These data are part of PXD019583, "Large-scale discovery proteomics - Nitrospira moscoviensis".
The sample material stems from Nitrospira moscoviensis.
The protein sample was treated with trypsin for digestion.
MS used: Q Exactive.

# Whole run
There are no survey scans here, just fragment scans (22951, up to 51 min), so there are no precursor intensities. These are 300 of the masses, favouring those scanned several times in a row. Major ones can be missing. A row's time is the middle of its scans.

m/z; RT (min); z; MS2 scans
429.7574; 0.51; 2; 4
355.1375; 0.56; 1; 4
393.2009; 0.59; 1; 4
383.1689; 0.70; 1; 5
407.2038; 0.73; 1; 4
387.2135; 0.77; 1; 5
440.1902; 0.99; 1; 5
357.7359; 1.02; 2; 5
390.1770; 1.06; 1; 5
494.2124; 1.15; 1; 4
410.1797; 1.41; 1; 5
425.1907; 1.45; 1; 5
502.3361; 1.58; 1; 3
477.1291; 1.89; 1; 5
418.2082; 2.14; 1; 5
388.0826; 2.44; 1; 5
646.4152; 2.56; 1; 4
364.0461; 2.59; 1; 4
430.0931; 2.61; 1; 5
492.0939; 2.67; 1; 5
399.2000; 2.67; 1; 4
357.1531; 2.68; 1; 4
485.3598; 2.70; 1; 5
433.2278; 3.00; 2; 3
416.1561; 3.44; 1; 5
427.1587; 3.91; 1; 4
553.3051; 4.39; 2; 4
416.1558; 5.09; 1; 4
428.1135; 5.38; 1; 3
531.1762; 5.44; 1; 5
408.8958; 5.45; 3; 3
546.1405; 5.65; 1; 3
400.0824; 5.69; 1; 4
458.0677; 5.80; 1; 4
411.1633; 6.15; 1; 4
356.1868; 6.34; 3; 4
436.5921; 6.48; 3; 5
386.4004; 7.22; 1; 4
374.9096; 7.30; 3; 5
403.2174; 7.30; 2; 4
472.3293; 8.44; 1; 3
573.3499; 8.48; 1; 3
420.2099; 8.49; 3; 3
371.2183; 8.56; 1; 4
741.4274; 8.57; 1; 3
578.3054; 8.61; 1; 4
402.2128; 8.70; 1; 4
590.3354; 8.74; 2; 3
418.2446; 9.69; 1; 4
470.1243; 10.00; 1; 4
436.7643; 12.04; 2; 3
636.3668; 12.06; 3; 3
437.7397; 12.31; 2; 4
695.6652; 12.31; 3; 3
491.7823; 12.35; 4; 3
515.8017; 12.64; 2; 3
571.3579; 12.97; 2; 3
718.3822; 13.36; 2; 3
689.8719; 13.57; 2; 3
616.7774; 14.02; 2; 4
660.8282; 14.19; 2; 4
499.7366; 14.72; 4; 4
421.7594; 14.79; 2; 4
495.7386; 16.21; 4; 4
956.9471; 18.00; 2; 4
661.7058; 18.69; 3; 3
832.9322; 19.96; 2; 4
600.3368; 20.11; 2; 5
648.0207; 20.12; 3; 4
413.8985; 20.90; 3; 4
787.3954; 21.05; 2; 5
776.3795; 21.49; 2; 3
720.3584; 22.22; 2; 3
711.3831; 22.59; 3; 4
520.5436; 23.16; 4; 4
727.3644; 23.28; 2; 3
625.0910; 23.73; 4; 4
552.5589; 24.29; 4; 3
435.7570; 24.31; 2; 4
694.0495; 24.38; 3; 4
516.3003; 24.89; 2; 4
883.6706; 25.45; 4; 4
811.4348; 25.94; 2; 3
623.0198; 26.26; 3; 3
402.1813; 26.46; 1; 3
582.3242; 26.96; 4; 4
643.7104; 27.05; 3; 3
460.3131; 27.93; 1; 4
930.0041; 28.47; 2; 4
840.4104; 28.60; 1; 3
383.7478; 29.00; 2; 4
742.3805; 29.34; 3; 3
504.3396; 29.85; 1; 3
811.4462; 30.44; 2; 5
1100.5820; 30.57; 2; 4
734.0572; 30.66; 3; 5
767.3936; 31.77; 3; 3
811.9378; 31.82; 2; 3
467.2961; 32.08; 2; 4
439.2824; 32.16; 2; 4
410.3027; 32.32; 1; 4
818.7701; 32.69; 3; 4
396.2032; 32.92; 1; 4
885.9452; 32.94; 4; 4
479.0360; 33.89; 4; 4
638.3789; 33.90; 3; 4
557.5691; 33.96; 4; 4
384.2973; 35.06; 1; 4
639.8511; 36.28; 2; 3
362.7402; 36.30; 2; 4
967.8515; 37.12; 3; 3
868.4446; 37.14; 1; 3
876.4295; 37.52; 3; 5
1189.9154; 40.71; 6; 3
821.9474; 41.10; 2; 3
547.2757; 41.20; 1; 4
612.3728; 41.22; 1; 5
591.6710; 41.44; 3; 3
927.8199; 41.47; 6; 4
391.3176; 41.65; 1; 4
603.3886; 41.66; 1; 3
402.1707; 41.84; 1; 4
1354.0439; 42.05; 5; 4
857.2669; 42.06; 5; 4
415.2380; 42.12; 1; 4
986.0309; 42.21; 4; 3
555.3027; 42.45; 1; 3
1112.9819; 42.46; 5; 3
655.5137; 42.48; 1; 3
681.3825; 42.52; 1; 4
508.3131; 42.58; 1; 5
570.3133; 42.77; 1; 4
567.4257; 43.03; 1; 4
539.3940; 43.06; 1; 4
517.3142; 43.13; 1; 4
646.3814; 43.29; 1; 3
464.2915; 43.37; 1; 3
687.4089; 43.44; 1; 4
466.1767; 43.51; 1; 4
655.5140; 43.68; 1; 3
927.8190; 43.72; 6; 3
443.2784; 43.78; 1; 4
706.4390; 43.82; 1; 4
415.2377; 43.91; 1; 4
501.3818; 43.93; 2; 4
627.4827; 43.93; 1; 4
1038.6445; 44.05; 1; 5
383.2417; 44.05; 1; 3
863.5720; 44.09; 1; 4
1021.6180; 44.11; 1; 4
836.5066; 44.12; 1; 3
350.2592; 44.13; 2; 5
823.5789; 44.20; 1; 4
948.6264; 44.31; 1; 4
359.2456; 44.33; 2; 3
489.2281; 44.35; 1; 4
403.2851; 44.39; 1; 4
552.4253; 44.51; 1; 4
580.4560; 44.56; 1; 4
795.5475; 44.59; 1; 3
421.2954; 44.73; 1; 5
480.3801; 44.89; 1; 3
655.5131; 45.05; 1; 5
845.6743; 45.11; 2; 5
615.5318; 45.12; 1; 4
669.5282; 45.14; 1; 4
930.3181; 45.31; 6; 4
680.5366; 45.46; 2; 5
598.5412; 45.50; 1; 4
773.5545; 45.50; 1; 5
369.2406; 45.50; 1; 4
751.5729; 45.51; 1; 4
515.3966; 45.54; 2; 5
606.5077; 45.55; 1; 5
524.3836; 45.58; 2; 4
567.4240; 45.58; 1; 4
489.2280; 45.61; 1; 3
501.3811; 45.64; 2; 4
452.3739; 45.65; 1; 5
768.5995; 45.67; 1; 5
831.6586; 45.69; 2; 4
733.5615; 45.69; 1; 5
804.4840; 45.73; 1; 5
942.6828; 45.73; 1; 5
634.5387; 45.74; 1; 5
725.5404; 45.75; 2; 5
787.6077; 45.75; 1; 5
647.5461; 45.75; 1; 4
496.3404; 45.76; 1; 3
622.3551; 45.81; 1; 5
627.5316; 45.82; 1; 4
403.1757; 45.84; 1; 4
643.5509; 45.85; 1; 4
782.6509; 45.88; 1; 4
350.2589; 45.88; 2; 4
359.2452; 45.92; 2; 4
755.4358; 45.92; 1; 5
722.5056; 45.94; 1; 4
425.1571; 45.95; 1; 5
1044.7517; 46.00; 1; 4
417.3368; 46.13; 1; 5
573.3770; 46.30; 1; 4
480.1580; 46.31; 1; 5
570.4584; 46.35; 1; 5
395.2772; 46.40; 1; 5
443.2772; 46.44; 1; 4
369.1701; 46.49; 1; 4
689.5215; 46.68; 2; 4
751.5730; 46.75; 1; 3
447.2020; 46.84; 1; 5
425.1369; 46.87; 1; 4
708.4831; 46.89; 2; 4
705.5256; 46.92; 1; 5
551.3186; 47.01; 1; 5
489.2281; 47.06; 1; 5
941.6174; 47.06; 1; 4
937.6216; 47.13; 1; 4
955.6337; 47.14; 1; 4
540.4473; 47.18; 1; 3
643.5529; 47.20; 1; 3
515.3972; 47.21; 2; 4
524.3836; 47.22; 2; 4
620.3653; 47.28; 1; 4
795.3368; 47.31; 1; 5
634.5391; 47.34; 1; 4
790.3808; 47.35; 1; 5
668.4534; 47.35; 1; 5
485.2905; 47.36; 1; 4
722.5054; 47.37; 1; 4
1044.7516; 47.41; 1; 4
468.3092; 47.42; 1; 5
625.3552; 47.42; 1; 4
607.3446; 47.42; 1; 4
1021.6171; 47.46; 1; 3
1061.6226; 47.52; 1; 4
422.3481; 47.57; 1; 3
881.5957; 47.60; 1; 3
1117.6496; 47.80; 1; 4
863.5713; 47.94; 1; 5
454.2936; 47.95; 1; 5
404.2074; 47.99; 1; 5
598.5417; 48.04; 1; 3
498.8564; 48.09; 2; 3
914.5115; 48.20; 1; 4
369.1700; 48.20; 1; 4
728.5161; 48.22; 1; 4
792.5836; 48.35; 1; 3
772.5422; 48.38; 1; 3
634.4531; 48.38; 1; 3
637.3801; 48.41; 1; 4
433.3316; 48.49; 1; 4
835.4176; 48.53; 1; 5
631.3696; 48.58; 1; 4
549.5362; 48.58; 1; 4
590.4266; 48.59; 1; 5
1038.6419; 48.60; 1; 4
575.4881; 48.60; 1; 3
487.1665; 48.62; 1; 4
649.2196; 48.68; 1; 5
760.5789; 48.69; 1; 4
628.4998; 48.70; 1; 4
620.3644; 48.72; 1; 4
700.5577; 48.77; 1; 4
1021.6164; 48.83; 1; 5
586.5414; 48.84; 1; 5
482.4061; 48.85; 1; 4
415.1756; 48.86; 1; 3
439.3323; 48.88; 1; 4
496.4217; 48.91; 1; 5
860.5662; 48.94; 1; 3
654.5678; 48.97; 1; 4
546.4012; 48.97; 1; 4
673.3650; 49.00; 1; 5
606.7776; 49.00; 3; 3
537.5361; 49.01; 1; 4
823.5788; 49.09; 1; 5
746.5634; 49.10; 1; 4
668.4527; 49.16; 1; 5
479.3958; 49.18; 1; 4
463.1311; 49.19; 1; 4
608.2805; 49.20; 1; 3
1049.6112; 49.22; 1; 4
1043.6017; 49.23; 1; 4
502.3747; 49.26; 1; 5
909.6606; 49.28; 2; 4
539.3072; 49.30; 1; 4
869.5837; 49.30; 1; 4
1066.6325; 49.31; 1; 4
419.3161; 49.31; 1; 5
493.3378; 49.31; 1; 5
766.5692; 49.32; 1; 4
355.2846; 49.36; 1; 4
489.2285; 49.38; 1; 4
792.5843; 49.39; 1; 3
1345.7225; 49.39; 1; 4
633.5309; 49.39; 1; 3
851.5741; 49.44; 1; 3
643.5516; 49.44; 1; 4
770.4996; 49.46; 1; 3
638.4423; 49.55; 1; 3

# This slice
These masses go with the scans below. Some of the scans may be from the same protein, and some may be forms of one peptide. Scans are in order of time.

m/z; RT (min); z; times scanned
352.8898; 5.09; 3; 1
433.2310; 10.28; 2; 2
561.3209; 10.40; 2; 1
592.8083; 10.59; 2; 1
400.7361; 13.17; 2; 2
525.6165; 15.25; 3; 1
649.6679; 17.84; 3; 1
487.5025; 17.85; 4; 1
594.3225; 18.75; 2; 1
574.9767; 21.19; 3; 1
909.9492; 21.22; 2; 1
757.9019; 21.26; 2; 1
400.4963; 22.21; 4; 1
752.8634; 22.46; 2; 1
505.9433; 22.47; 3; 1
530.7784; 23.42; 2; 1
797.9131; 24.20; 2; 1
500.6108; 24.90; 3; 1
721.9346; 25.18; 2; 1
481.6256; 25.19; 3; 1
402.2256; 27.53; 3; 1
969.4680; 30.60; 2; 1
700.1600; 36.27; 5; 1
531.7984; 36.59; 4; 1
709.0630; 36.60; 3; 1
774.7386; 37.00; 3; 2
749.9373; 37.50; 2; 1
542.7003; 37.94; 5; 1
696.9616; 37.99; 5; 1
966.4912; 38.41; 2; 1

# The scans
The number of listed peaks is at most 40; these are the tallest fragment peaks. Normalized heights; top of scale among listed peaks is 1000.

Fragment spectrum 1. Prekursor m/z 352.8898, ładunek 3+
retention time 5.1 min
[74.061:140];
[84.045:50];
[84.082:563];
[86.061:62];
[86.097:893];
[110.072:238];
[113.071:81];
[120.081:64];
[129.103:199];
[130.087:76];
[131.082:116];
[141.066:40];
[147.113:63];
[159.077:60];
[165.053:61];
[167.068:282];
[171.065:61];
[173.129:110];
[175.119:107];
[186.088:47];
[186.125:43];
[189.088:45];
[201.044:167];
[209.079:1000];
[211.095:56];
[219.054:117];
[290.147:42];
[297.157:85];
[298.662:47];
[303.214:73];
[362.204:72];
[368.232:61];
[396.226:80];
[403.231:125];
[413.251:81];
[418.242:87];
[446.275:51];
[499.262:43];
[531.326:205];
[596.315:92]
Peak identities:
147.113	y1 +K
74.061	y1^2
303.214	y2 +R
418.242	y3 +D
531.326	y4 +L
413.251	b4
129.103	y1-H2O
130.087	y1-NH3
297.157	b3-NH3
396.226	b4-NH3
84.082	immonium K-NH3
86.097	immonium L/I
Proposed sequence: KANVLLDRK
Estimated confidence: 99%

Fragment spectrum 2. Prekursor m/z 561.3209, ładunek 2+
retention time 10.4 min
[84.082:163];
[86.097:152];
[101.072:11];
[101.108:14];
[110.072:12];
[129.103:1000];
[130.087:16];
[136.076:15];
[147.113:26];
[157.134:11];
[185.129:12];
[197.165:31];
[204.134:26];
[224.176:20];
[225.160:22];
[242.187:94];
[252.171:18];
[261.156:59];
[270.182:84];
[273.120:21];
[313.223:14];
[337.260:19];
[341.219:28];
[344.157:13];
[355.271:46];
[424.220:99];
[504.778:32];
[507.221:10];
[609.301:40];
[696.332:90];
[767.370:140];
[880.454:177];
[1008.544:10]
Peak identities:
147.113	y1 +K
204.134	y2 +G
261.156	y3 +G
424.220	y4 +Y
609.301	y6 +GQ
696.332	y7 +S
767.370	y8 +A
880.454	y9 +L
1008.544	y10 +K
504.778	y10^2
242.187	b2 +IK
355.271	b3 +L
129.103	y1-H2O
130.087	y1-NH3
224.176	b2-H2O
225.160	b2-NH3
337.260	b3-H2O
157.134	int. LA-CO
185.129	int. LA
273.120	int. SGQ
313.223	int. KLA
344.157	int. ASGQ
84.082	immonium K-NH3
86.097	immonium L/I
101.072	immonium Q
101.108	immonium K
136.076	immonium Y
Proposed sequence: IKLASGQYGGK
Estimated confidence: 99%

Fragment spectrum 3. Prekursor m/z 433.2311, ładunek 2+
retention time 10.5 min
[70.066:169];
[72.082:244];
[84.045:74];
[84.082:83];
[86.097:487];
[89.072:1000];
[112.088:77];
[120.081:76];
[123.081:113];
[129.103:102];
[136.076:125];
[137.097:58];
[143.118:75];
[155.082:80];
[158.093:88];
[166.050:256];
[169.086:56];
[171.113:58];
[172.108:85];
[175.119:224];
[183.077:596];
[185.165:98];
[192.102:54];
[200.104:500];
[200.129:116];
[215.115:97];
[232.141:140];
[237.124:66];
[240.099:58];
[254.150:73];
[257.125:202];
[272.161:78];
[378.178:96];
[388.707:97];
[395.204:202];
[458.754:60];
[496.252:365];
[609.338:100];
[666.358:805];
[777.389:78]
Peak identities:
175.119	y1 +R
232.141	y2 +G
395.204	y3 +Y
496.252	y4 +T
609.338	y5 +L
666.358	y6 +G
200.104	b2 +AQ
257.125	b3 +G
158.093	y1-NH3
215.115	y2-NH3
378.178	y3-NH3
777.389	y7-NH3
388.707	y7-H2O^2
183.077	b2-NH3
240.099	b3-NH3
172.108	a2
143.118	int. GL-CO
171.113	int. GL
254.150	int. GLT-H2O
272.161	int. GLT
84.045	immonium Q-NH3
86.097	immonium L/I
112.088	immonium R-NH3
136.076	immonium Y
Proposed sequence: AQGLTYGR
Estimated confidence: 99%

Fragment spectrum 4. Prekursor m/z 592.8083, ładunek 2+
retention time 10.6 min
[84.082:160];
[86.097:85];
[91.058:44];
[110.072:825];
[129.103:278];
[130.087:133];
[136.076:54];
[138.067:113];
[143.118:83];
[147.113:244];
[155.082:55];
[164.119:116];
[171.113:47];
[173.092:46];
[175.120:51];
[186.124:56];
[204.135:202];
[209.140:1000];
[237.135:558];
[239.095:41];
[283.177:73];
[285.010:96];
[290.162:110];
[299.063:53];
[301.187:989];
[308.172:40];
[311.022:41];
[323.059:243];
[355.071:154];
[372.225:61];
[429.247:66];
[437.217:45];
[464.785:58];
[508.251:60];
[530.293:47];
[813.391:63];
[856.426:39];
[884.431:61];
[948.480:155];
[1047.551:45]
Peak identities:
147.113	y1 +K
204.135	y2 +G
301.187	y3 +P
372.225	y4 +A
429.247	y5 +G
530.293	y6 +T
948.480	y10
1047.551	y11 +V
237.135	b2 +HV
308.172	b3 +A
437.217	b4 +E
508.251	b5 +A
813.391	b8 +FTG
884.431	b9 +A
129.103	y1-H2O
130.087	y1-NH3
186.124	y2-H2O
283.177	y3-H2O
290.162	b3-H2O
209.140	a2
143.118	int. VA-CO
155.082	int. PG
171.113	int. VA
84.082	immonium K-NH3
110.072	immonium H
Proposed sequence: HVAEAFTGAPGK
Estimated confidence: 99%

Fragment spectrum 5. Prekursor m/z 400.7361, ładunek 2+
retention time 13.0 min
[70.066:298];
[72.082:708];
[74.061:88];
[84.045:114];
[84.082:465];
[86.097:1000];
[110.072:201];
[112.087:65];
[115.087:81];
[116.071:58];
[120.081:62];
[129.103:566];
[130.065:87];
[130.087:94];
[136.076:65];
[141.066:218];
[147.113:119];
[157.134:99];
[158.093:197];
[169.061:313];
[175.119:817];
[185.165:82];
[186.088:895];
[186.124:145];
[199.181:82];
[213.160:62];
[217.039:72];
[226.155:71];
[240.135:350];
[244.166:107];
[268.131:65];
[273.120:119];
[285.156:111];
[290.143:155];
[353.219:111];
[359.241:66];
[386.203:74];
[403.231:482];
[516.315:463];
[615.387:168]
Peak identities:
175.119	y1 +R
290.143	y2 +D
403.231	y3 +L
516.315	y4 +L
615.387	y5 +V
186.088	b2 +AN
285.156	b3 +V
273.120	y2-NH3
386.203	y3-NH3
169.061	b2-NH3
268.131	b3-NH3
158.093	a2
185.165	int. VL-CO
213.160	int. VL
72.082	immonium V
86.097	immonium L/I
112.087	immonium R-NH3
Proposed sequence: ANVLLDR
Estimated confidence: 99%

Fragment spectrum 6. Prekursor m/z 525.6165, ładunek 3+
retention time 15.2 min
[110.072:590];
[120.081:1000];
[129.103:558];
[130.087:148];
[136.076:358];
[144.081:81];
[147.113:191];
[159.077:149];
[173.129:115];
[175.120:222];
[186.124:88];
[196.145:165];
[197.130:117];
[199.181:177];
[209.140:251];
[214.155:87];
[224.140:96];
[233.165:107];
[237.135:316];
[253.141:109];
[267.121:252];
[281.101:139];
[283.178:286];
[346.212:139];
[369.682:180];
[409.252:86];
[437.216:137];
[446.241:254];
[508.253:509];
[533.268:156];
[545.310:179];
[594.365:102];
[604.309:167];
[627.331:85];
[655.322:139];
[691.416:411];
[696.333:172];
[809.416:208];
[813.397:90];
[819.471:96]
Compared with scan 4, this peptide measures about 390.23 Da heavier. Recurring here: scan 4's b2, b4, b5, b8 and y1. Shifted by that mass: scan 4's y2 to 594.365 (y5 here), y3 to 691.416 (y6 here), y5 to 819.471 (y8 here).
Peak identities:
147.113	y1 +K
594.365	y5
691.416	y6 +P
346.212	y6^2
819.471	y8 +GA
237.135	b2 +HV
437.216	b4 +AE
508.253	b5 +A
655.322	b6 +F
813.397	b8 +TG
129.103	y1-H2O
130.087	y1-NH3
369.682	b7-H2O^2
209.140	a2
627.331	a6
159.077	int. TG
186.124	int. GK
283.178	int. PGK
446.241	int. PGKY
545.310	int. PGKYV
110.072	immonium H
120.081	immonium F
136.076	immonium Y
Proposed sequence: HVAEAFTGAPGKYVK
Estimated confidence: 99%

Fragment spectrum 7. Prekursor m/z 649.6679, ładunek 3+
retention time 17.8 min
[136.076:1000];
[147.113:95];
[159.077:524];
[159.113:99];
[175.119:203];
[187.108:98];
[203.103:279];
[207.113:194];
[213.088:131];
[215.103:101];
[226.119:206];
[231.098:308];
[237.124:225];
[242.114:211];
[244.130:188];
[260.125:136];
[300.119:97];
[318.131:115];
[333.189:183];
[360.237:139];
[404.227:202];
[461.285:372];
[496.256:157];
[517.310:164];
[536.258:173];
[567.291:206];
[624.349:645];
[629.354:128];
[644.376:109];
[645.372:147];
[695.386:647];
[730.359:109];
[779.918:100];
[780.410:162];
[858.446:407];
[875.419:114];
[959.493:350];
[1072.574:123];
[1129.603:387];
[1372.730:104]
Peak identities:
147.113	y1 +K
360.237	y3 +GR
461.285	y4 +T
624.349	y5 +Y
695.386	y6 +A
858.446	y7 +Y
959.493	y8 +T
1072.574	y9 +L
1129.603	y10 +G
629.354	y11^2 +K
1372.730	y12 +D
779.918	y14^2 +SV
159.077	b2 +SA
260.125	b3 +T
875.419	b9
242.114	b3-H2O
159.113	int. SV-CO
187.108	int. SV
203.103	int. TE-CO
213.088	int. TE-H2O
215.103	int. VD
231.098	int. TE
244.130	int. DK
300.119	int. TES-H2O
318.131	int. TES
136.076	immonium Y
Proposed sequence: SATESVDKGLTYAYTGRK
Estimated confidence: 99%

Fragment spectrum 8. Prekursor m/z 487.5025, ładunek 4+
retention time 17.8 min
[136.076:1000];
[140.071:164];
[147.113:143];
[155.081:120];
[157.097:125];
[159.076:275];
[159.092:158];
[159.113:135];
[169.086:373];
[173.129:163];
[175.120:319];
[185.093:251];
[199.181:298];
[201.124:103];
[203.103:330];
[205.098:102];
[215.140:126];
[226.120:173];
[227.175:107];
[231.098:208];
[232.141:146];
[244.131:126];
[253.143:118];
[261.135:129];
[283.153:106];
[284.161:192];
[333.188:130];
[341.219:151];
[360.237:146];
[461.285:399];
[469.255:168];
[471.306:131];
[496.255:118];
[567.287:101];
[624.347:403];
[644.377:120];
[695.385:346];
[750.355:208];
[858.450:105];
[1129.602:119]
Same neutral mass as scan 7, in a different charge state and at about the same time. Shared peaks include scan 7's b2, y1, y3, y4, y5, y6, y7 and y10.
Peak identities:
147.113	y1 +K
360.237	y3 +GR
461.285	y4 +T
624.347	y5 +Y
695.385	y6 +A
858.450	y7 +Y
1129.602	y10 +GLT
159.076	b2 +SA
136.076	immonium Y
Proposed sequence: SATESVDKGLTYAYTGRK
Estimated confidence: 90%

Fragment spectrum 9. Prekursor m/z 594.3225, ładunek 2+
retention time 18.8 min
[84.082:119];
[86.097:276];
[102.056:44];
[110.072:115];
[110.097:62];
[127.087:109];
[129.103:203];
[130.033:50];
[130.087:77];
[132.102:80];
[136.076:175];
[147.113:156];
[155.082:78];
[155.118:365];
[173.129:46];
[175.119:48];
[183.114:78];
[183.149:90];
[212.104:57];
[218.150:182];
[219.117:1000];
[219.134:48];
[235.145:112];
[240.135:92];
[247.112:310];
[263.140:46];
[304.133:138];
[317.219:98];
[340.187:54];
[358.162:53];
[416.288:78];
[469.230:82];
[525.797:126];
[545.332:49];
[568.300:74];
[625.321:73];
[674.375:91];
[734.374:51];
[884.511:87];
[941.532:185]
Peak identities:
147.113	y1 +K
218.150	y2 +A
317.219	y3 +V
416.288	y4 +V
545.332	y5 +E
674.375	y6 +E
884.511	y8 +PI
941.532	y9 +G
247.112	b2 +M[+15.9949]V
304.133	b3 +G
129.103	y1-H2O
130.087	y1-NH3
183.114	b2-CH4SO
240.135	b3-CH4SO
219.117	a2
127.087	int. GP-CO
155.082	int. GP
340.187	int. PIE
358.162	int. EEV
469.230	int. PIEE
568.300	int. PIEEV
84.082	immonium K-NH3
86.097	immonium L/I
102.056	immonium E
Proposed sequence: M[+15.9949]VGPIEEVVAK
Estimated confidence: 99%

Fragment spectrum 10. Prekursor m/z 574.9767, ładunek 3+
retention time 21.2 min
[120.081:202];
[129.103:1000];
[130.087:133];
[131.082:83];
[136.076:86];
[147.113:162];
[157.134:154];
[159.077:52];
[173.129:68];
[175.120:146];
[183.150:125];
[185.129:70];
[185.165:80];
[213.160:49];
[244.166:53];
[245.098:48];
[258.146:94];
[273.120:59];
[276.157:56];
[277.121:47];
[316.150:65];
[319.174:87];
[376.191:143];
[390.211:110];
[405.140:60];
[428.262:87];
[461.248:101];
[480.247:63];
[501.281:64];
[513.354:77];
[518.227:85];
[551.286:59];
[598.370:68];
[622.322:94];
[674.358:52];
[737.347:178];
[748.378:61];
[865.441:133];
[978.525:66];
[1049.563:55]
Peak identities:
147.113	y1 +K
276.157	y2 +E
480.247	y4 +GF
551.286	y5 +A
622.322	y6 +A
737.347	y7 +D
865.441	y8 +K
978.525	y9 +I
1049.563	y10 +A
748.378	y14^2
674.358	b6
129.103	y1-H2O
130.087	y1-NH3
258.146	y2-H2O
316.150	int. LSD
120.081	immonium F
Proposed sequence: KVLSDMAIKDAAGFEK
Estimated confidence: 99%

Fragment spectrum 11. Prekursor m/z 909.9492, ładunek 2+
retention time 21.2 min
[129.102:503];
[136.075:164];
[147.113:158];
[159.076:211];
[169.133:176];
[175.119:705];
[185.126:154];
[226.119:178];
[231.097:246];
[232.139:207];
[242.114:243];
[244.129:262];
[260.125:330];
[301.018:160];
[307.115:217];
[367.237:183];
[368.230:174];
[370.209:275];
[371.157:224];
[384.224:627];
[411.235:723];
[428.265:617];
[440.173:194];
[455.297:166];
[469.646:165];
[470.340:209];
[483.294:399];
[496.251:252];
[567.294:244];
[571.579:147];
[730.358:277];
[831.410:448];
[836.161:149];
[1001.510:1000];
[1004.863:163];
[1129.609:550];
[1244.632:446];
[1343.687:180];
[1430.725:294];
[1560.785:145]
Compared with scan 8, the neutral mass is about 128.10 Da lighter. Shared peaks include scan 8's b2. Moved by the same mass: that scan's y3 to 232.139 (y2 here), y5 to 496.251 (y4 here), y6 to 567.294 (y5 here), y7 to 730.358 (y6 here), y10 to 1001.510 (y9 here).
Peak identities:
175.119	y1 +R
232.139	y2 +G
496.251	y4 +YT
567.294	y5 +A
730.358	y6 +Y
831.410	y7 +T
1001.510	y9 +GL
1129.609	y10 +K
1244.632	y11 +D
1343.687	y12 +V
1430.725	y13 +S
159.076	b2 +SA
260.125	b3 +T
242.114	b3-H2O
371.157	b4-H2O
231.097	int. TE
244.129	int. DK
136.075	immonium Y
Proposed sequence: SATESVDKGLTYAYTGR
Estimated confidence: 99%

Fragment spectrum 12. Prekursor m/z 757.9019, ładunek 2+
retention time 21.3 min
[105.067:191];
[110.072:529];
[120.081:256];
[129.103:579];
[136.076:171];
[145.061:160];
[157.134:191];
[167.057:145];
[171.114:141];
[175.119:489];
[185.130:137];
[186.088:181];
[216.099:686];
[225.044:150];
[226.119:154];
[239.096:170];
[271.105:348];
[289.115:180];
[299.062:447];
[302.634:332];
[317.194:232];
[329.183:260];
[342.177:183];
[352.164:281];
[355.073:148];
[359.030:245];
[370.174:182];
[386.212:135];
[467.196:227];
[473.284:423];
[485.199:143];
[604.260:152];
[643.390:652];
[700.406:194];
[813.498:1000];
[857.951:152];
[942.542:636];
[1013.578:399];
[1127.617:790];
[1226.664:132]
Peak identities:
175.119	y1 +R
317.194	y3 +AA
473.284	y5 +GV
643.390	y7 +GI
813.498	y9 +GL
942.542	y10 +E
1013.578	y11 +A
1127.617	y12 +N
145.061	b2 +GS
289.115	b4 +GS
271.105	b4-H2O
370.174	b5-H2O
485.199	b6-NH3
171.114	int. GL
186.088	int. NA
Proposed sequence: GSGSVNAEGLGIGVAAR
Estimated confidence: 99%

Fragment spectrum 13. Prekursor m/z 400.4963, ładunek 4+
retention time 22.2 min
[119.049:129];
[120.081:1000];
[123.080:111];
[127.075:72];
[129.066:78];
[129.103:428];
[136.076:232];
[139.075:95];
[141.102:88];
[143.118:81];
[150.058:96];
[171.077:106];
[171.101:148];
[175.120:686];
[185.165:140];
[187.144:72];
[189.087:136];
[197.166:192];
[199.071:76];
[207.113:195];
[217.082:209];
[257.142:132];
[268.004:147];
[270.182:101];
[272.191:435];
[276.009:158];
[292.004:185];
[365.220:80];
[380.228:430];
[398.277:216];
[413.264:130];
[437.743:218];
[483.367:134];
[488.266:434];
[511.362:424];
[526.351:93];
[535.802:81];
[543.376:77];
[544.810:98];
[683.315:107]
Peak identities:
175.120	y1 +R
543.376	y4 +IVR
272.191	y4^2
380.228	y6^2 +TD
437.743	y7^2 +D
488.266	y8^2 +T
544.810	y9^2 +L
398.277	b4
511.362	b5 +I
413.264	y3-NH3
526.351	y4-NH3
535.802	y9-H2O^2
483.367	a5
189.087	int. TD-CO
199.071	int. TD-H2O
217.082	int. TD
270.182	int. LVG
Proposed sequence: KLVGILTDTDIVRR
Estimated confidence: 99%

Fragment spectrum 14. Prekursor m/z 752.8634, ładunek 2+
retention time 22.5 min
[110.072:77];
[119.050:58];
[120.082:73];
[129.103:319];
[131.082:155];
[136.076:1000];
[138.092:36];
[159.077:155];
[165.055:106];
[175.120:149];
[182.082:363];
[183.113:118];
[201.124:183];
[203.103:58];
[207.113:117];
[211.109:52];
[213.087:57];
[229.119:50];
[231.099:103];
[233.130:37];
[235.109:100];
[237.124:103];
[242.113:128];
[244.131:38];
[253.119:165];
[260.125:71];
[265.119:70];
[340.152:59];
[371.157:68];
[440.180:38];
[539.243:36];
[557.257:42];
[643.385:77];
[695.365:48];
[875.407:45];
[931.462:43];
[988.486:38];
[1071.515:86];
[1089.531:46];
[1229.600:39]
Compared with scan 11, the neutral mass is about 314.17 Da lighter. Shared peaks include that scan's b2 and b3. Moved by the same mass: scan 11's y4 to 182.082 (y1 here), y5 to 253.119 (y2 here).
Peak identities:
182.082	y1 +Y
253.119	y2 +A
159.077	b2 +SA
260.125	b3 +T
875.407	b9
235.109	y2-H2O
242.113	b3-H2O
371.157	b4-H2O
557.257	b6-H2O
131.082	a2
203.103	int. TE-CO
213.087	int. TE-H2O
231.099	int. TE
237.124	int. TY-CO
244.131	int. DK
265.119	int. TY
136.076	immonium Y
Proposed sequence: SATESVDKGLTYAY
Estimated confidence: 99%

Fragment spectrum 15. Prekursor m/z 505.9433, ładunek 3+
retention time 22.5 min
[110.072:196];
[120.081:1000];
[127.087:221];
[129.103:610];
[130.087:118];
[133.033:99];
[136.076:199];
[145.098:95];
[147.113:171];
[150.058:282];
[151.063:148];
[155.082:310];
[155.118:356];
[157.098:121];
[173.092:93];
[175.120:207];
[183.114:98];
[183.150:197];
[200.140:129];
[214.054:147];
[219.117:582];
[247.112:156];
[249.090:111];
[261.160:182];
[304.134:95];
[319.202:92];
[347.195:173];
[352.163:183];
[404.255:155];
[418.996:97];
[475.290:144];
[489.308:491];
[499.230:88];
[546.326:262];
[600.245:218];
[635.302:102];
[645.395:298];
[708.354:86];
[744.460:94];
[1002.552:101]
Relative to scan 9, this peptide measures about 328.18 Da heavier. Recurring here: that scan's b2, b3 and y1. Moved by the same mass: that scan's y2 to 546.326 (y5 here), y3 to 645.395 (y6 here), y4 to 744.460 (y7 here), y6 to 1002.552 (y9 here).
Peak identities:
147.113	y1 +K
347.195	y3 +AE
475.290	y4 +K
546.326	y5 +A
645.395	y6 +V
744.460	y7 +V
1002.552	y9 +EE
247.112	b2 +M[+15.9949]V
304.134	b3 +G
129.103	y1-H2O
130.087	y1-NH3
183.114	b2-CH4SO
708.354	b7-CH4SO
219.117	a2
Proposed sequence: M[+15.9949]VGPIEEVVAKAEK
Estimated confidence: 99%

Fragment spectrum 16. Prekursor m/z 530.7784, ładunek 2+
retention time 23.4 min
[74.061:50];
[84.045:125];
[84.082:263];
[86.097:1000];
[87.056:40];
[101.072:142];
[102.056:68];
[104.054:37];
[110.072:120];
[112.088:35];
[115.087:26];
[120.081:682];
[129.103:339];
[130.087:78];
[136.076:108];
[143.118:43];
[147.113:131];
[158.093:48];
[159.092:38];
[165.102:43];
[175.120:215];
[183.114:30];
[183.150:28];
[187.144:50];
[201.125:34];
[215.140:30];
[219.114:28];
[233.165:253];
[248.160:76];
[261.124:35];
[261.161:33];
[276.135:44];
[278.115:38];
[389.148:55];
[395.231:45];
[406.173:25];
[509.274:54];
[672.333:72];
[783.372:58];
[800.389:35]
Peak identities:
147.113	y1 +K
248.160	y2 +T
395.231	y3 +F
509.274	y4 +N
672.333	y5 +Y
800.389	y6 +Q
261.161	b2 +LF
129.103	y1-H2O
130.087	y1-NH3
783.372	y6-NH3
233.165	a2
276.135	int. FQ
278.115	int. YN
406.173	int. QYN
74.061	immonium T
84.045	immonium Q-NH3
84.082	immonium K-NH3
86.097	immonium L/I
87.056	immonium N
101.072	immonium Q
120.081	immonium F
136.076	immonium Y
Proposed sequence: LFQYNFTK
Estimated confidence: 99%

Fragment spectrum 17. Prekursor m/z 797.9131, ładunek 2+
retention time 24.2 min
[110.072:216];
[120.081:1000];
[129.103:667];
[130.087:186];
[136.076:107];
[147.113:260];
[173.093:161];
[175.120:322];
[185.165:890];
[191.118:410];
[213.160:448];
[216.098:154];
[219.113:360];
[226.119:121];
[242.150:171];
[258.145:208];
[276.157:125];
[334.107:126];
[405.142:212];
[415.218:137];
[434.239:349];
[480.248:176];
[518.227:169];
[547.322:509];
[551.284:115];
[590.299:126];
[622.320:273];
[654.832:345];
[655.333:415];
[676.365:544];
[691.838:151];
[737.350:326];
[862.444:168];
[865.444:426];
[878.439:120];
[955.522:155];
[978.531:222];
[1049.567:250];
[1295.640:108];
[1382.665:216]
Relative to scan 10, the neutral mass is about 128.10 Da lighter. Recurring here: scan 10's y2, y4, y5, y6, y7, y8, y9 and y10.
Peak identities:
147.113	y1 +K
276.157	y2 +E
480.248	y4 +GF
551.284	y5 +A
622.320	y6 +A
737.350	y7 +D
865.444	y8 +K
978.531	y9 +I
1049.567	y10 +A
1295.640	y12 +DM
1382.665	y13 +S
691.838	y13^2
213.160	b2 +VL
415.218	b4 +SD
129.103	y1-H2O
130.087	y1-NH3
258.145	y2-H2O
185.165	a2
334.107	int. SDM
405.142	int. SDMA
120.081	immonium F
Proposed sequence: VLSDMAIKDAAGFEK
Estimated confidence: 99%

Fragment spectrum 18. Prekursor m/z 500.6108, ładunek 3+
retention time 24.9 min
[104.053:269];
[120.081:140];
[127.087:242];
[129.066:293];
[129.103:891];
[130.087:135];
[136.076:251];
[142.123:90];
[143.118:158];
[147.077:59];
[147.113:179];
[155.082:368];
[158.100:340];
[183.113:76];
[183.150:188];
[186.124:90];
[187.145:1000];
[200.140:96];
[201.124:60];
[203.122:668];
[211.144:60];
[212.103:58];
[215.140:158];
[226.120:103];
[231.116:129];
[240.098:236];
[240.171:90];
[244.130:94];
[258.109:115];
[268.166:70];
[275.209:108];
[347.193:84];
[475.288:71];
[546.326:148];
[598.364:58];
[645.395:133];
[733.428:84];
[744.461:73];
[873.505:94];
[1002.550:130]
Relative to scan 15, the neutral mass is about 16.00 Da lighter. The peaks in common include scan 15's y1, y3, y4, y5, y6, y7 and y9. Shifted by that mass: scan 15's b2 to 231.116.
Peak identities:
147.113	y1 +K
347.193	y3 +AE
475.288	y4 +K
546.326	y5 +A
645.395	y6 +V
744.461	y7 +V
873.505	y8 +E
1002.550	y9 +E
231.116	b2 +MV
129.103	y1-H2O
130.087	y1-NH3
203.122	a2
268.166	int. GPI
104.053	immonium M
Proposed sequence: MVGPIEEVVAKAEK
Estimated confidence: 99%

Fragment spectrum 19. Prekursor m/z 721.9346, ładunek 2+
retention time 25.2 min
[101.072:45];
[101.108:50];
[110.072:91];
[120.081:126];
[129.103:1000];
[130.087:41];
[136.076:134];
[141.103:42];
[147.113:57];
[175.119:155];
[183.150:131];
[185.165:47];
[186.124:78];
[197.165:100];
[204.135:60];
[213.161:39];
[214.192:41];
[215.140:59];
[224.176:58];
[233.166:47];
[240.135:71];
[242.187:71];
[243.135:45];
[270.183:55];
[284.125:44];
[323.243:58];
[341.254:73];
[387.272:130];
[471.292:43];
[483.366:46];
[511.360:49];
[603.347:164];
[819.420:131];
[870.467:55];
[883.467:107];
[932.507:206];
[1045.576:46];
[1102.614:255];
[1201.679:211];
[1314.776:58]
Compared with scan 13, this peptide measures about 156.10 Da lighter. Recurring here: scan 13's b5 and y1. Moved by the same mass: that scan's y4 to 387.272 (y3 here).
Peak identities:
175.119	y1 +R
387.272	y3 +IV
603.347	y5 +TD
819.420	y7 +TD
932.507	y8 +L
1102.614	y10 +GI
1201.679	y11 +V
1314.776	y12 +L
242.187	b2 +KL
341.254	b3 +V
511.360	b5 +GI
471.292	b9^2
224.176	b2-H2O
323.243	b3-H2O
101.108	a1
214.192	a2
483.366	a5
185.165	int. LV-CO
213.161	int. LV
215.140	int. LT
270.183	int. LVG
Proposed sequence: KLVGILTDTDIVR
Estimated confidence: 99%

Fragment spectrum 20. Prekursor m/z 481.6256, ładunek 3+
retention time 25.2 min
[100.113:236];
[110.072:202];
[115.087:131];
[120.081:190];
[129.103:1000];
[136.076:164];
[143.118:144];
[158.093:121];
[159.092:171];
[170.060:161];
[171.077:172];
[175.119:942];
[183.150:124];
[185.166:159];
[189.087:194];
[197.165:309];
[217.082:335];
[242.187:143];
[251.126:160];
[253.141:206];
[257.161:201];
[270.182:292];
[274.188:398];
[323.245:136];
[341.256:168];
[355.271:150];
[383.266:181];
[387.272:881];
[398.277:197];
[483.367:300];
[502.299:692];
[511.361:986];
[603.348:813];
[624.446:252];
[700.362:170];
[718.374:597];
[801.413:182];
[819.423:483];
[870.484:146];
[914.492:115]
The same neutral mass as scan 19, in a different charge state and at about the same time. Recurring here: that scan's b2, b3, b5, y1, y3, y5 and y7.
Peak identities:
175.119	y1 +R
274.188	y2 +V
387.272	y3 +I
502.299	y4 +D
603.348	y5 +T
718.374	y6 +D
819.423	y7 +T
242.187	b2 +KL
341.256	b3 +V
398.277	b4 +G
511.361	b5 +I
624.446	b6 +L
158.093	y1-NH3
257.161	y2-NH3
700.362	y6-H2O
801.413	y7-H2O
914.492	y8-H2O
323.245	b3-H2O
483.367	a5
189.087	int. TD-CO
217.082	int. TD
270.182	int. LVG
383.266	int. LVGI
Proposed sequence: KLVGILTDTDIVR
Estimated confidence: 99%

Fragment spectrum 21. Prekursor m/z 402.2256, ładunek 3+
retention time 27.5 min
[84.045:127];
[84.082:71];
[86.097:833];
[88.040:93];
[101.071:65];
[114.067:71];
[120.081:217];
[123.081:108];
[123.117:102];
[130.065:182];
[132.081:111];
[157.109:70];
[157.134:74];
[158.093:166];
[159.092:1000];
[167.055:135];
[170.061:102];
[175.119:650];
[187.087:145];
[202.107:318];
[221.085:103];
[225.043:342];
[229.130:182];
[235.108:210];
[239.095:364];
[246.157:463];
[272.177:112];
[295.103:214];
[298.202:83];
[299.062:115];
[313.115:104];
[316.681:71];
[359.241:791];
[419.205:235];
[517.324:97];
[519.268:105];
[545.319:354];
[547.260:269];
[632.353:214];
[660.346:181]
Peak identities:
175.119	y1 +R
246.157	y2 +A
359.241	y3 +I
545.319	y4 +W
419.205	b3 +DFR
547.260	b4 +Q
660.346	b5 +L
157.109	y1-H2O
158.093	y1-NH3
229.130	y2-NH3
88.040	a1
235.108	a2
519.268	a4
632.353	a5
84.045	immonium Q-NH3
86.097	immonium L/I
101.071	immonium Q
120.081	immonium F
159.092	immonium W
Proposed sequence: DFRQLWIAR
Estimated confidence: 99%

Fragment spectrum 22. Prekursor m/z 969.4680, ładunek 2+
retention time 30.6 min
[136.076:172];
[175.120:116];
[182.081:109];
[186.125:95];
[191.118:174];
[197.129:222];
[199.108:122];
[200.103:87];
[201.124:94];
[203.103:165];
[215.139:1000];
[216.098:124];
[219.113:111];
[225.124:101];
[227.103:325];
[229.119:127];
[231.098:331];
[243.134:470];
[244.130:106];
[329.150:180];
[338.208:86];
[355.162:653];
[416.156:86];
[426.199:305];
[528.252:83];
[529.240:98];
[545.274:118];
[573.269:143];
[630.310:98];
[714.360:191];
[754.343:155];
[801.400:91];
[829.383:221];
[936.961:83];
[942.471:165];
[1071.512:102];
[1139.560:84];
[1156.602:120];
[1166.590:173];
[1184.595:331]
Peak identities:
182.081	y1 +Y
329.150	y2 +F
754.343	y6
243.134	b2 +EI
1071.512	b9
1184.595	b10 +L
225.124	b2-H2O
338.208	b3-H2O
1166.590	b10-H2O
215.139	a2
1156.602	a10
186.125	int. GK
191.118	int. AF-CO
199.108	int. PE-CO
200.103	int. QA
201.124	int. LD-CO
219.113	int. AF
227.103	int. PE
229.119	int. LD
355.162	int. PEQ
416.156	int. YDH
426.199	int. PEQA
529.240	int. YDHL
573.269	int. PEQAF
136.076	immonium Y
Proposed sequence: EILDGKYDHLPEQAFY
Estimated confidence: 90%

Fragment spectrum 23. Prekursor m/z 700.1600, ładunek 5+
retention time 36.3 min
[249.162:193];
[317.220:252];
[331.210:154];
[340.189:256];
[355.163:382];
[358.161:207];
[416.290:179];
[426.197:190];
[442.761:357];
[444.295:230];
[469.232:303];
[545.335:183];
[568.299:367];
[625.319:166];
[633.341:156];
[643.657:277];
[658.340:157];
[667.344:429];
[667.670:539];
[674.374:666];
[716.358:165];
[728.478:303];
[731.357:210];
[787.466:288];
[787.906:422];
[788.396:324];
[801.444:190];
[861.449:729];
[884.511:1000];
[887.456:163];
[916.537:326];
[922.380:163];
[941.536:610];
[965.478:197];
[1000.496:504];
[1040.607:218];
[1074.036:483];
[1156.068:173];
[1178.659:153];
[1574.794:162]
Compared with scan 9, the neutral mass is about 2309.13 Da heavier. Shared peaks include that scan's y3, y4, y5, y6, y8 and y9.
Peak identities:
317.220	y3 +VAK
416.290	y4 +V
545.335	y5 +E
674.374	y6 +E
787.466	y7 +I
884.511	y8 +P
442.761	y8^2
941.536	y9 +G
1040.607	y10 +V
633.341	b5
861.449	b7 +LD
731.357	b12^2
1574.794	b13 +L
787.906	b13^2
643.657	b16^3 +PEQ
1000.496	b17^2 +A
667.344	b17^3
1074.036	b18^2 +F
716.358	b18^3
340.189	int. LPE
355.163	int. PEQ
358.161	int. EEV
426.197	int. PEQA
469.232	int. PIEE
568.299	int. PIEEV
Proposed sequence: SFREILDGKYDHLPEQAFYM[+15.9949]VGPIEEVVAK
Estimated confidence: 99%

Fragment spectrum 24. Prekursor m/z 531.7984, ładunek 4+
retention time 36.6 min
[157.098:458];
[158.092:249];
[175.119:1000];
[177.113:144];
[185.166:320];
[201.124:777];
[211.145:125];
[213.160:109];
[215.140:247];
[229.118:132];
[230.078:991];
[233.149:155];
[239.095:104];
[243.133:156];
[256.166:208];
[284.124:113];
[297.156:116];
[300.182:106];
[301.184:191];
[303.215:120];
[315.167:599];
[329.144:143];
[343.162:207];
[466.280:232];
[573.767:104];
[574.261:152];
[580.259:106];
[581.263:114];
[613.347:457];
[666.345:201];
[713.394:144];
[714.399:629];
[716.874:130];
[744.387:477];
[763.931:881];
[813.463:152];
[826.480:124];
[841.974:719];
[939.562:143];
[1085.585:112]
Peak identities:
175.119	y1 +R
303.215	y2 +K
466.280	y3 +Y
613.347	y4 +F
744.387	y5 +M
1085.585	y8 +DLL
714.399	y11^2 +SVR
763.931	y12^2 +V
813.463	y13^2 +V
841.974	y14^2 +G
230.078	b3 +GGD
343.162	b4 +I
158.092	y1-NH3
315.167	a4
157.098	int. VG
185.166	int. IV-CO
201.124	int. DI-CO
213.160	int. IV
229.118	int. DI
256.166	int. VGV
Proposed sequence: GGDIVGVVSVRDLLMFYKR
Estimated confidence: 99%

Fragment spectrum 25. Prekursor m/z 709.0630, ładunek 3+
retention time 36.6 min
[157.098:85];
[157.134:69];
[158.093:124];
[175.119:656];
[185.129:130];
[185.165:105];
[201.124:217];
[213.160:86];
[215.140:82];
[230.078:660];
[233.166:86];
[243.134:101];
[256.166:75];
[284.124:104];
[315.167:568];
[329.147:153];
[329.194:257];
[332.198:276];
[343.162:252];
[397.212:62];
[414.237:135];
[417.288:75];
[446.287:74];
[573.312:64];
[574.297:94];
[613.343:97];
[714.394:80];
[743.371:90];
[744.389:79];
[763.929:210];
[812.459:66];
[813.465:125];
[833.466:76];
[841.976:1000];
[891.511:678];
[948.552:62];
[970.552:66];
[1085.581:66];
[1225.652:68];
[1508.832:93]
Peak identities:
175.119	y1 +R
613.343	y4 +FYK
744.389	y5 +M
970.552	y7 +LL
1085.581	y8 +D
714.394	y11^2 +SVR
763.929	y12^2 +V
813.465	y13^2 +V
841.976	y14^2 +G
891.511	y15^2 +V
230.078	b3 +GGD
343.162	b4 +I
158.093	y1-NH3
1508.832	y12-H2O
833.466	y14-NH3^2
315.167	a4
157.098	int. VG
185.165	int. IV-CO
213.160	int. IV
256.166	int. VGV
Proposed sequence: GGDIVGVVSVRDLLMFYKR picked at isotope +1
Estimated confidence: 99%

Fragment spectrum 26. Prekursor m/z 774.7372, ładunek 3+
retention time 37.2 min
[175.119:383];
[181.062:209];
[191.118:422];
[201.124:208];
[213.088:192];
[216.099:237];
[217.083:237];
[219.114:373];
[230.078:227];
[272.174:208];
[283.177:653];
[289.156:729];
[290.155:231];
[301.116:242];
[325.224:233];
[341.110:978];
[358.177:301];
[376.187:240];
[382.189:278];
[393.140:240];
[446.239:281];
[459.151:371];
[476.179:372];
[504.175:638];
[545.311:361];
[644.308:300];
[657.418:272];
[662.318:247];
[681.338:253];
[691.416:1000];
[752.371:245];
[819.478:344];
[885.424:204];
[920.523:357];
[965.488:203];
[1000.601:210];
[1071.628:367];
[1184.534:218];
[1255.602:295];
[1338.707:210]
Peak identities:
691.416	y6
819.478	y8 +GA
920.523	y9 +T
1338.707	y13
289.156	b2 +[+27.9949]-FL
376.187	b3 +S
885.424	b7
1255.602	b11
752.371	b13^2 +FT
965.488	y18-NH3^2
358.177	b3-H2O
283.177	int. PGK
382.189	int. PFH
446.239	int. PGKY
545.311	int. PGKYV
681.338	int. PFHVAE
Proposed sequence: [+27.9949]-FLSQPFHVAEAFTGAPGKYVK
Estimated confidence: 35%

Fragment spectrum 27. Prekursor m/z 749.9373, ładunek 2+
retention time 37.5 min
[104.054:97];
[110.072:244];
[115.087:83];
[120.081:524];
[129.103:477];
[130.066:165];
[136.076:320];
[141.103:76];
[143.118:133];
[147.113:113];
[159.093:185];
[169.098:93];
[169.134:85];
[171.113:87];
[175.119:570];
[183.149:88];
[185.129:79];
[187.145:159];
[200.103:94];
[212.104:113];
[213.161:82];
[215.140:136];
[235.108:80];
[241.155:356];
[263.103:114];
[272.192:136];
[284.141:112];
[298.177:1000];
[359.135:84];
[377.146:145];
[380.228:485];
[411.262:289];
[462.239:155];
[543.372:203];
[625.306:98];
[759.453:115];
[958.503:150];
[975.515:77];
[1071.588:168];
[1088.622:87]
Relative to scan 13, this peptide measures about 100.10 Da lighter. The peaks in common include scan 13's y1, y4 and y6^2. Moved by the same mass: that scan's b4 to 298.177 (b3 here), b5 to 411.262 (b4 here).
Peak identities:
175.119	y1 +R
543.372	y4 +IVR
759.453	y6 +TD
380.228	y6^2
975.515	y8 +TD
1088.622	y9 +L
241.155	b2 +[+27.9949]-LV
298.177	b3 +G
411.262	b4 +I
958.503	y8-NH3
1071.588	y9-NH3
213.161	a2
143.118	int. GI-CO
171.113	int. GI
187.145	int. LT-CO
215.140	int. LT
Proposed sequence: [+27.9949]-LVGILTDTDIVRR
Estimated confidence: 85%

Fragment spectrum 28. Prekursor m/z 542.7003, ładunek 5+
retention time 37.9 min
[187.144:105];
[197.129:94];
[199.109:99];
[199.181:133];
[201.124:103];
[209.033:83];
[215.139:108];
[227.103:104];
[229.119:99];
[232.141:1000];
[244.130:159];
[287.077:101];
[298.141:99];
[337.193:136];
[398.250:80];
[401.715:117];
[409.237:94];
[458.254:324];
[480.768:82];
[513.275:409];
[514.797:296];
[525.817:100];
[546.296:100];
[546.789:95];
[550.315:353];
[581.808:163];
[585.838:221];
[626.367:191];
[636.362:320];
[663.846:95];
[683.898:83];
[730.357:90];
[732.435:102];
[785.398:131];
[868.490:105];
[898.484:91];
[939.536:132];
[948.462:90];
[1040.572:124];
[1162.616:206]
Peak identities:
232.141	y2 +GR
337.193	y6^2
401.715	y7^2 +E
458.254	y8^2 +L
514.797	y9^2 +I
550.315	y10^2 +A
585.838	y11^2 +A
636.362	y12^2 +T
480.768	b9^2
546.296	b10^2 +M
1162.616	b11 +A
581.808	b11^2
785.398	y7-NH3
898.484	y8-NH3
683.898	y13-H2O^2
187.144	int. LT-CO
197.129	int. LT-H2O
199.109	int. PE-CO
215.139	int. LT
227.103	int. PE
244.130	int. TAA
298.141	int. PEA
Proposed sequence: GLKLNHPEAMAYLTAAILEGIRDGR
Estimated confidence: 90%

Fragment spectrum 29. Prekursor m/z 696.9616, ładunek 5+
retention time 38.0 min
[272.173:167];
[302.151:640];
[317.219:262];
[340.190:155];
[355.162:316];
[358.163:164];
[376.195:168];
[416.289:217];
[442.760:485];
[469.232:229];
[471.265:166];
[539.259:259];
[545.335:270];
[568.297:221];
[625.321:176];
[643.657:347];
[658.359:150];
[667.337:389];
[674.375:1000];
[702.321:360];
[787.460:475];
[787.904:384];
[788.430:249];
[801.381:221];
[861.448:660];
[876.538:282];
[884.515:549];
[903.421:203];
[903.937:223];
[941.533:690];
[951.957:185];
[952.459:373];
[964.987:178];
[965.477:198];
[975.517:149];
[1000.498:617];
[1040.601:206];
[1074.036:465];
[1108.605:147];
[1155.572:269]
Relative to scan 23, the neutral mass is about 15.99 Da lighter. The peaks in common include that scan's y4, y5, y6, y7, y8, y8^2, y9 and y10.
Peak identities:
317.219	y3 +VAK
416.289	y4 +V
545.335	y5 +E
674.375	y6 +E
787.460	y7 +I
884.515	y8 +P
442.760	y8^2
941.533	y9 +G
471.265	y9^2
1040.601	y10 +V
861.448	b7
787.904	b13^2
964.987	b16^2 +PEQ
643.657	b16^3
1000.498	b17^2 +A
667.337	b17^3
1074.036	b18^2 +F
1155.572	b19^2 +Y
340.190	int. LPE
355.162	int. PEQ
358.163	int. EEV
469.232	int. PIEE
568.297	int. PIEEV
Proposed sequence: SFREILDGKYDHLPEQAFYMVGPIEEVVAK
Estimated confidence: 90%

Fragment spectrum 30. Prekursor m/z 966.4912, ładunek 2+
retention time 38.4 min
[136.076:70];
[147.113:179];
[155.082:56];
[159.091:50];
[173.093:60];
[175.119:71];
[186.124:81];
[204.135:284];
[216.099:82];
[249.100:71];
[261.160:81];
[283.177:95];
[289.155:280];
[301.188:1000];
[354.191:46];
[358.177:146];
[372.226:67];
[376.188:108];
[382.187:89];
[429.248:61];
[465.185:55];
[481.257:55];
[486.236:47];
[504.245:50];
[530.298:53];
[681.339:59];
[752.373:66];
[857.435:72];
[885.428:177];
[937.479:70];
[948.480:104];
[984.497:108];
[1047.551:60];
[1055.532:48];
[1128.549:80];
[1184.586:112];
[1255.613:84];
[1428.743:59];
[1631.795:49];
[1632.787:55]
Against scan 4, this peptide measures about 747.37 Da heavier. Shared peaks include scan 4's y1, y2, y3, y4, y5, y6, y10 and y11. Moved by the same mass: that scan's b2 to 984.497 (b8 here), b3 to 1055.532 (b9 here), b4 to 1184.586 (b10 here), b5 to 1255.613 (b11 here), b9 to 1631.795 (b15 here).
Peak identities:
147.113	y1 +K
204.135	y2 +G
301.188	y3 +P
372.226	y4 +A
429.248	y5 +G
530.298	y6 +T
948.480	y10
1047.551	y11 +V
1428.743	y14 +PFH
289.155	b2 +[+27.9949]-FL
376.188	b3 +S
504.245	b4 +Q
885.428	b7 +PFH
984.497	b8 +V
1055.532	b9 +A
1184.586	b10 +E
1255.613	b11 +A
752.373	b13^2 +FT
1631.795	b15 +GA
186.124	y2-H2O
283.177	y3-H2O
358.177	b3-H2O
486.236	b4-H2O
261.160	a2
857.435	a7
155.082	int. PG
216.099	int. SQ
382.187	int. PFH
481.257	int. PFHV
681.339	int. PFHVAE
1632.787	b15 M+1
Proposed sequence: [+27.9949]-FLSQPFHVAEAFTGAPGK
Estimated confidence: 75%

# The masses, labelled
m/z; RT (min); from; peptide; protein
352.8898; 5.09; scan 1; KANVLLDRK; rplT
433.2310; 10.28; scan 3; AQGLTYGR; rplT
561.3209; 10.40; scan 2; IKLASGQYGGK; rplT
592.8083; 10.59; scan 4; HVAEAFTGAPGK; atpD
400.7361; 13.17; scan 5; ANVLLDR; rplT
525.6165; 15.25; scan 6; HVAEAFTGAPGKYVK; atpD
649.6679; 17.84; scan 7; SATESVDKGLTYAYTGRK; rplT
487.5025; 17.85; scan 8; SATESVDKGLTYAYTGRK; rplT
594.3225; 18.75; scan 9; M[+15.9949]VGPIEEVVAK; atpD
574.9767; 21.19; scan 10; KVLSDMAIKDAAGFEK; rplT
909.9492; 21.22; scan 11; SATESVDKGLTYAYTGR; rplT
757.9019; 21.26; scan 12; GSGSVNAEGLGIGVAAR; Uncharacterized protein (A0A0K2GA37)
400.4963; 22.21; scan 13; KLVGILTDTDIVRR; CBS domain-containing protein (A0A0K2GB32)
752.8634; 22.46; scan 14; SATESVDKGLTYAY; rplT
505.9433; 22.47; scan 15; M[+15.9949]VGPIEEVVAKAEK; atpD
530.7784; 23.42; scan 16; LFQYNFTK; Uncharacterized protein (A0A0K2GA37)
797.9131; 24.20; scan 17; VLSDMAIKDAAGFEK; rplT
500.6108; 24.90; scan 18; MVGPIEEVVAKAEK; atpD
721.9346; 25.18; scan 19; KLVGILTDTDIVR; CBS domain-containing protein (A0A0K2GB32)
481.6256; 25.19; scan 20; KLVGILTDTDIVR; CBS domain-containing protein (A0A0K2GB32)
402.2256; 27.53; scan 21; DFRQLWIAR; rplT
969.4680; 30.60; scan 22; EILDGKYDHLPEQAFY; atpD
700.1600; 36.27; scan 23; SFREILDGKYDHLPEQAFYM[+15.9949]VGPIEEVVAK; atpD
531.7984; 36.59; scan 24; GGDIVGVVSVRDLLMFYKR; CBS domain-containing protein (A0A0K2GB32)
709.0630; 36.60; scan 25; GGDIVGVVSVRDLLMFYKR picked at isotope +1; CBS domain-containing protein (A0A0K2GB32)
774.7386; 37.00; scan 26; [+27.9949]-FLSQPFHVAEAFTGAPGKYVK (only a guess); atpD, if the peptide is right
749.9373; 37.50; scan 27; [+27.9949]-LVGILTDTDIVRR; CBS domain-containing protein (A0A0K2GB32)
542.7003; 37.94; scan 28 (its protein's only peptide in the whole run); GLKLNHPEAMAYLTAAILEGIRDGR; ureA (rests on one peptide)
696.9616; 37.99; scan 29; SFREILDGKYDHLPEQAFYMVGPIEEVVAK; atpD
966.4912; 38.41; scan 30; [+27.9949]-FLSQPFHVAEAFTGAPGK (uncertain); atpD, if the peptide is right

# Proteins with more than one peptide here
- Scans 1, 2, 3, 5, 7, 8, 10, 11, 14, 17 and 21: 10 peptides of Large ribosomal subunit protein bL20 (rplT, A0A0K2G7B9). These scans cover residues 18-28, 34-51, 56-64, 71-78 and 85-108 of its 122 residues.
- Scans 4, 6, 9, 15, 18, 22, 23 and 29: 6 peptides of ATP synthase subunit beta (atpD, A0A0K2G7Z8). These scans cover residues 422-436 and 443-475 of its 480 residues. Scans 26 and 30 may belong here too.
- Scans 12 and 16: 2 peptides of Uncharacterized protein (NITMOv2_1383, A0A0K2GA37). These scans cover residues 103-127 of its 244 residues.
- Scans 13, 19, 20, 24, 25 and 27: 4 peptides of CBS domain-containing protein (NITMOv2_1735, A0A0K2GB32). These scans cover residues 44-57 and 107-125 of its 144 residues.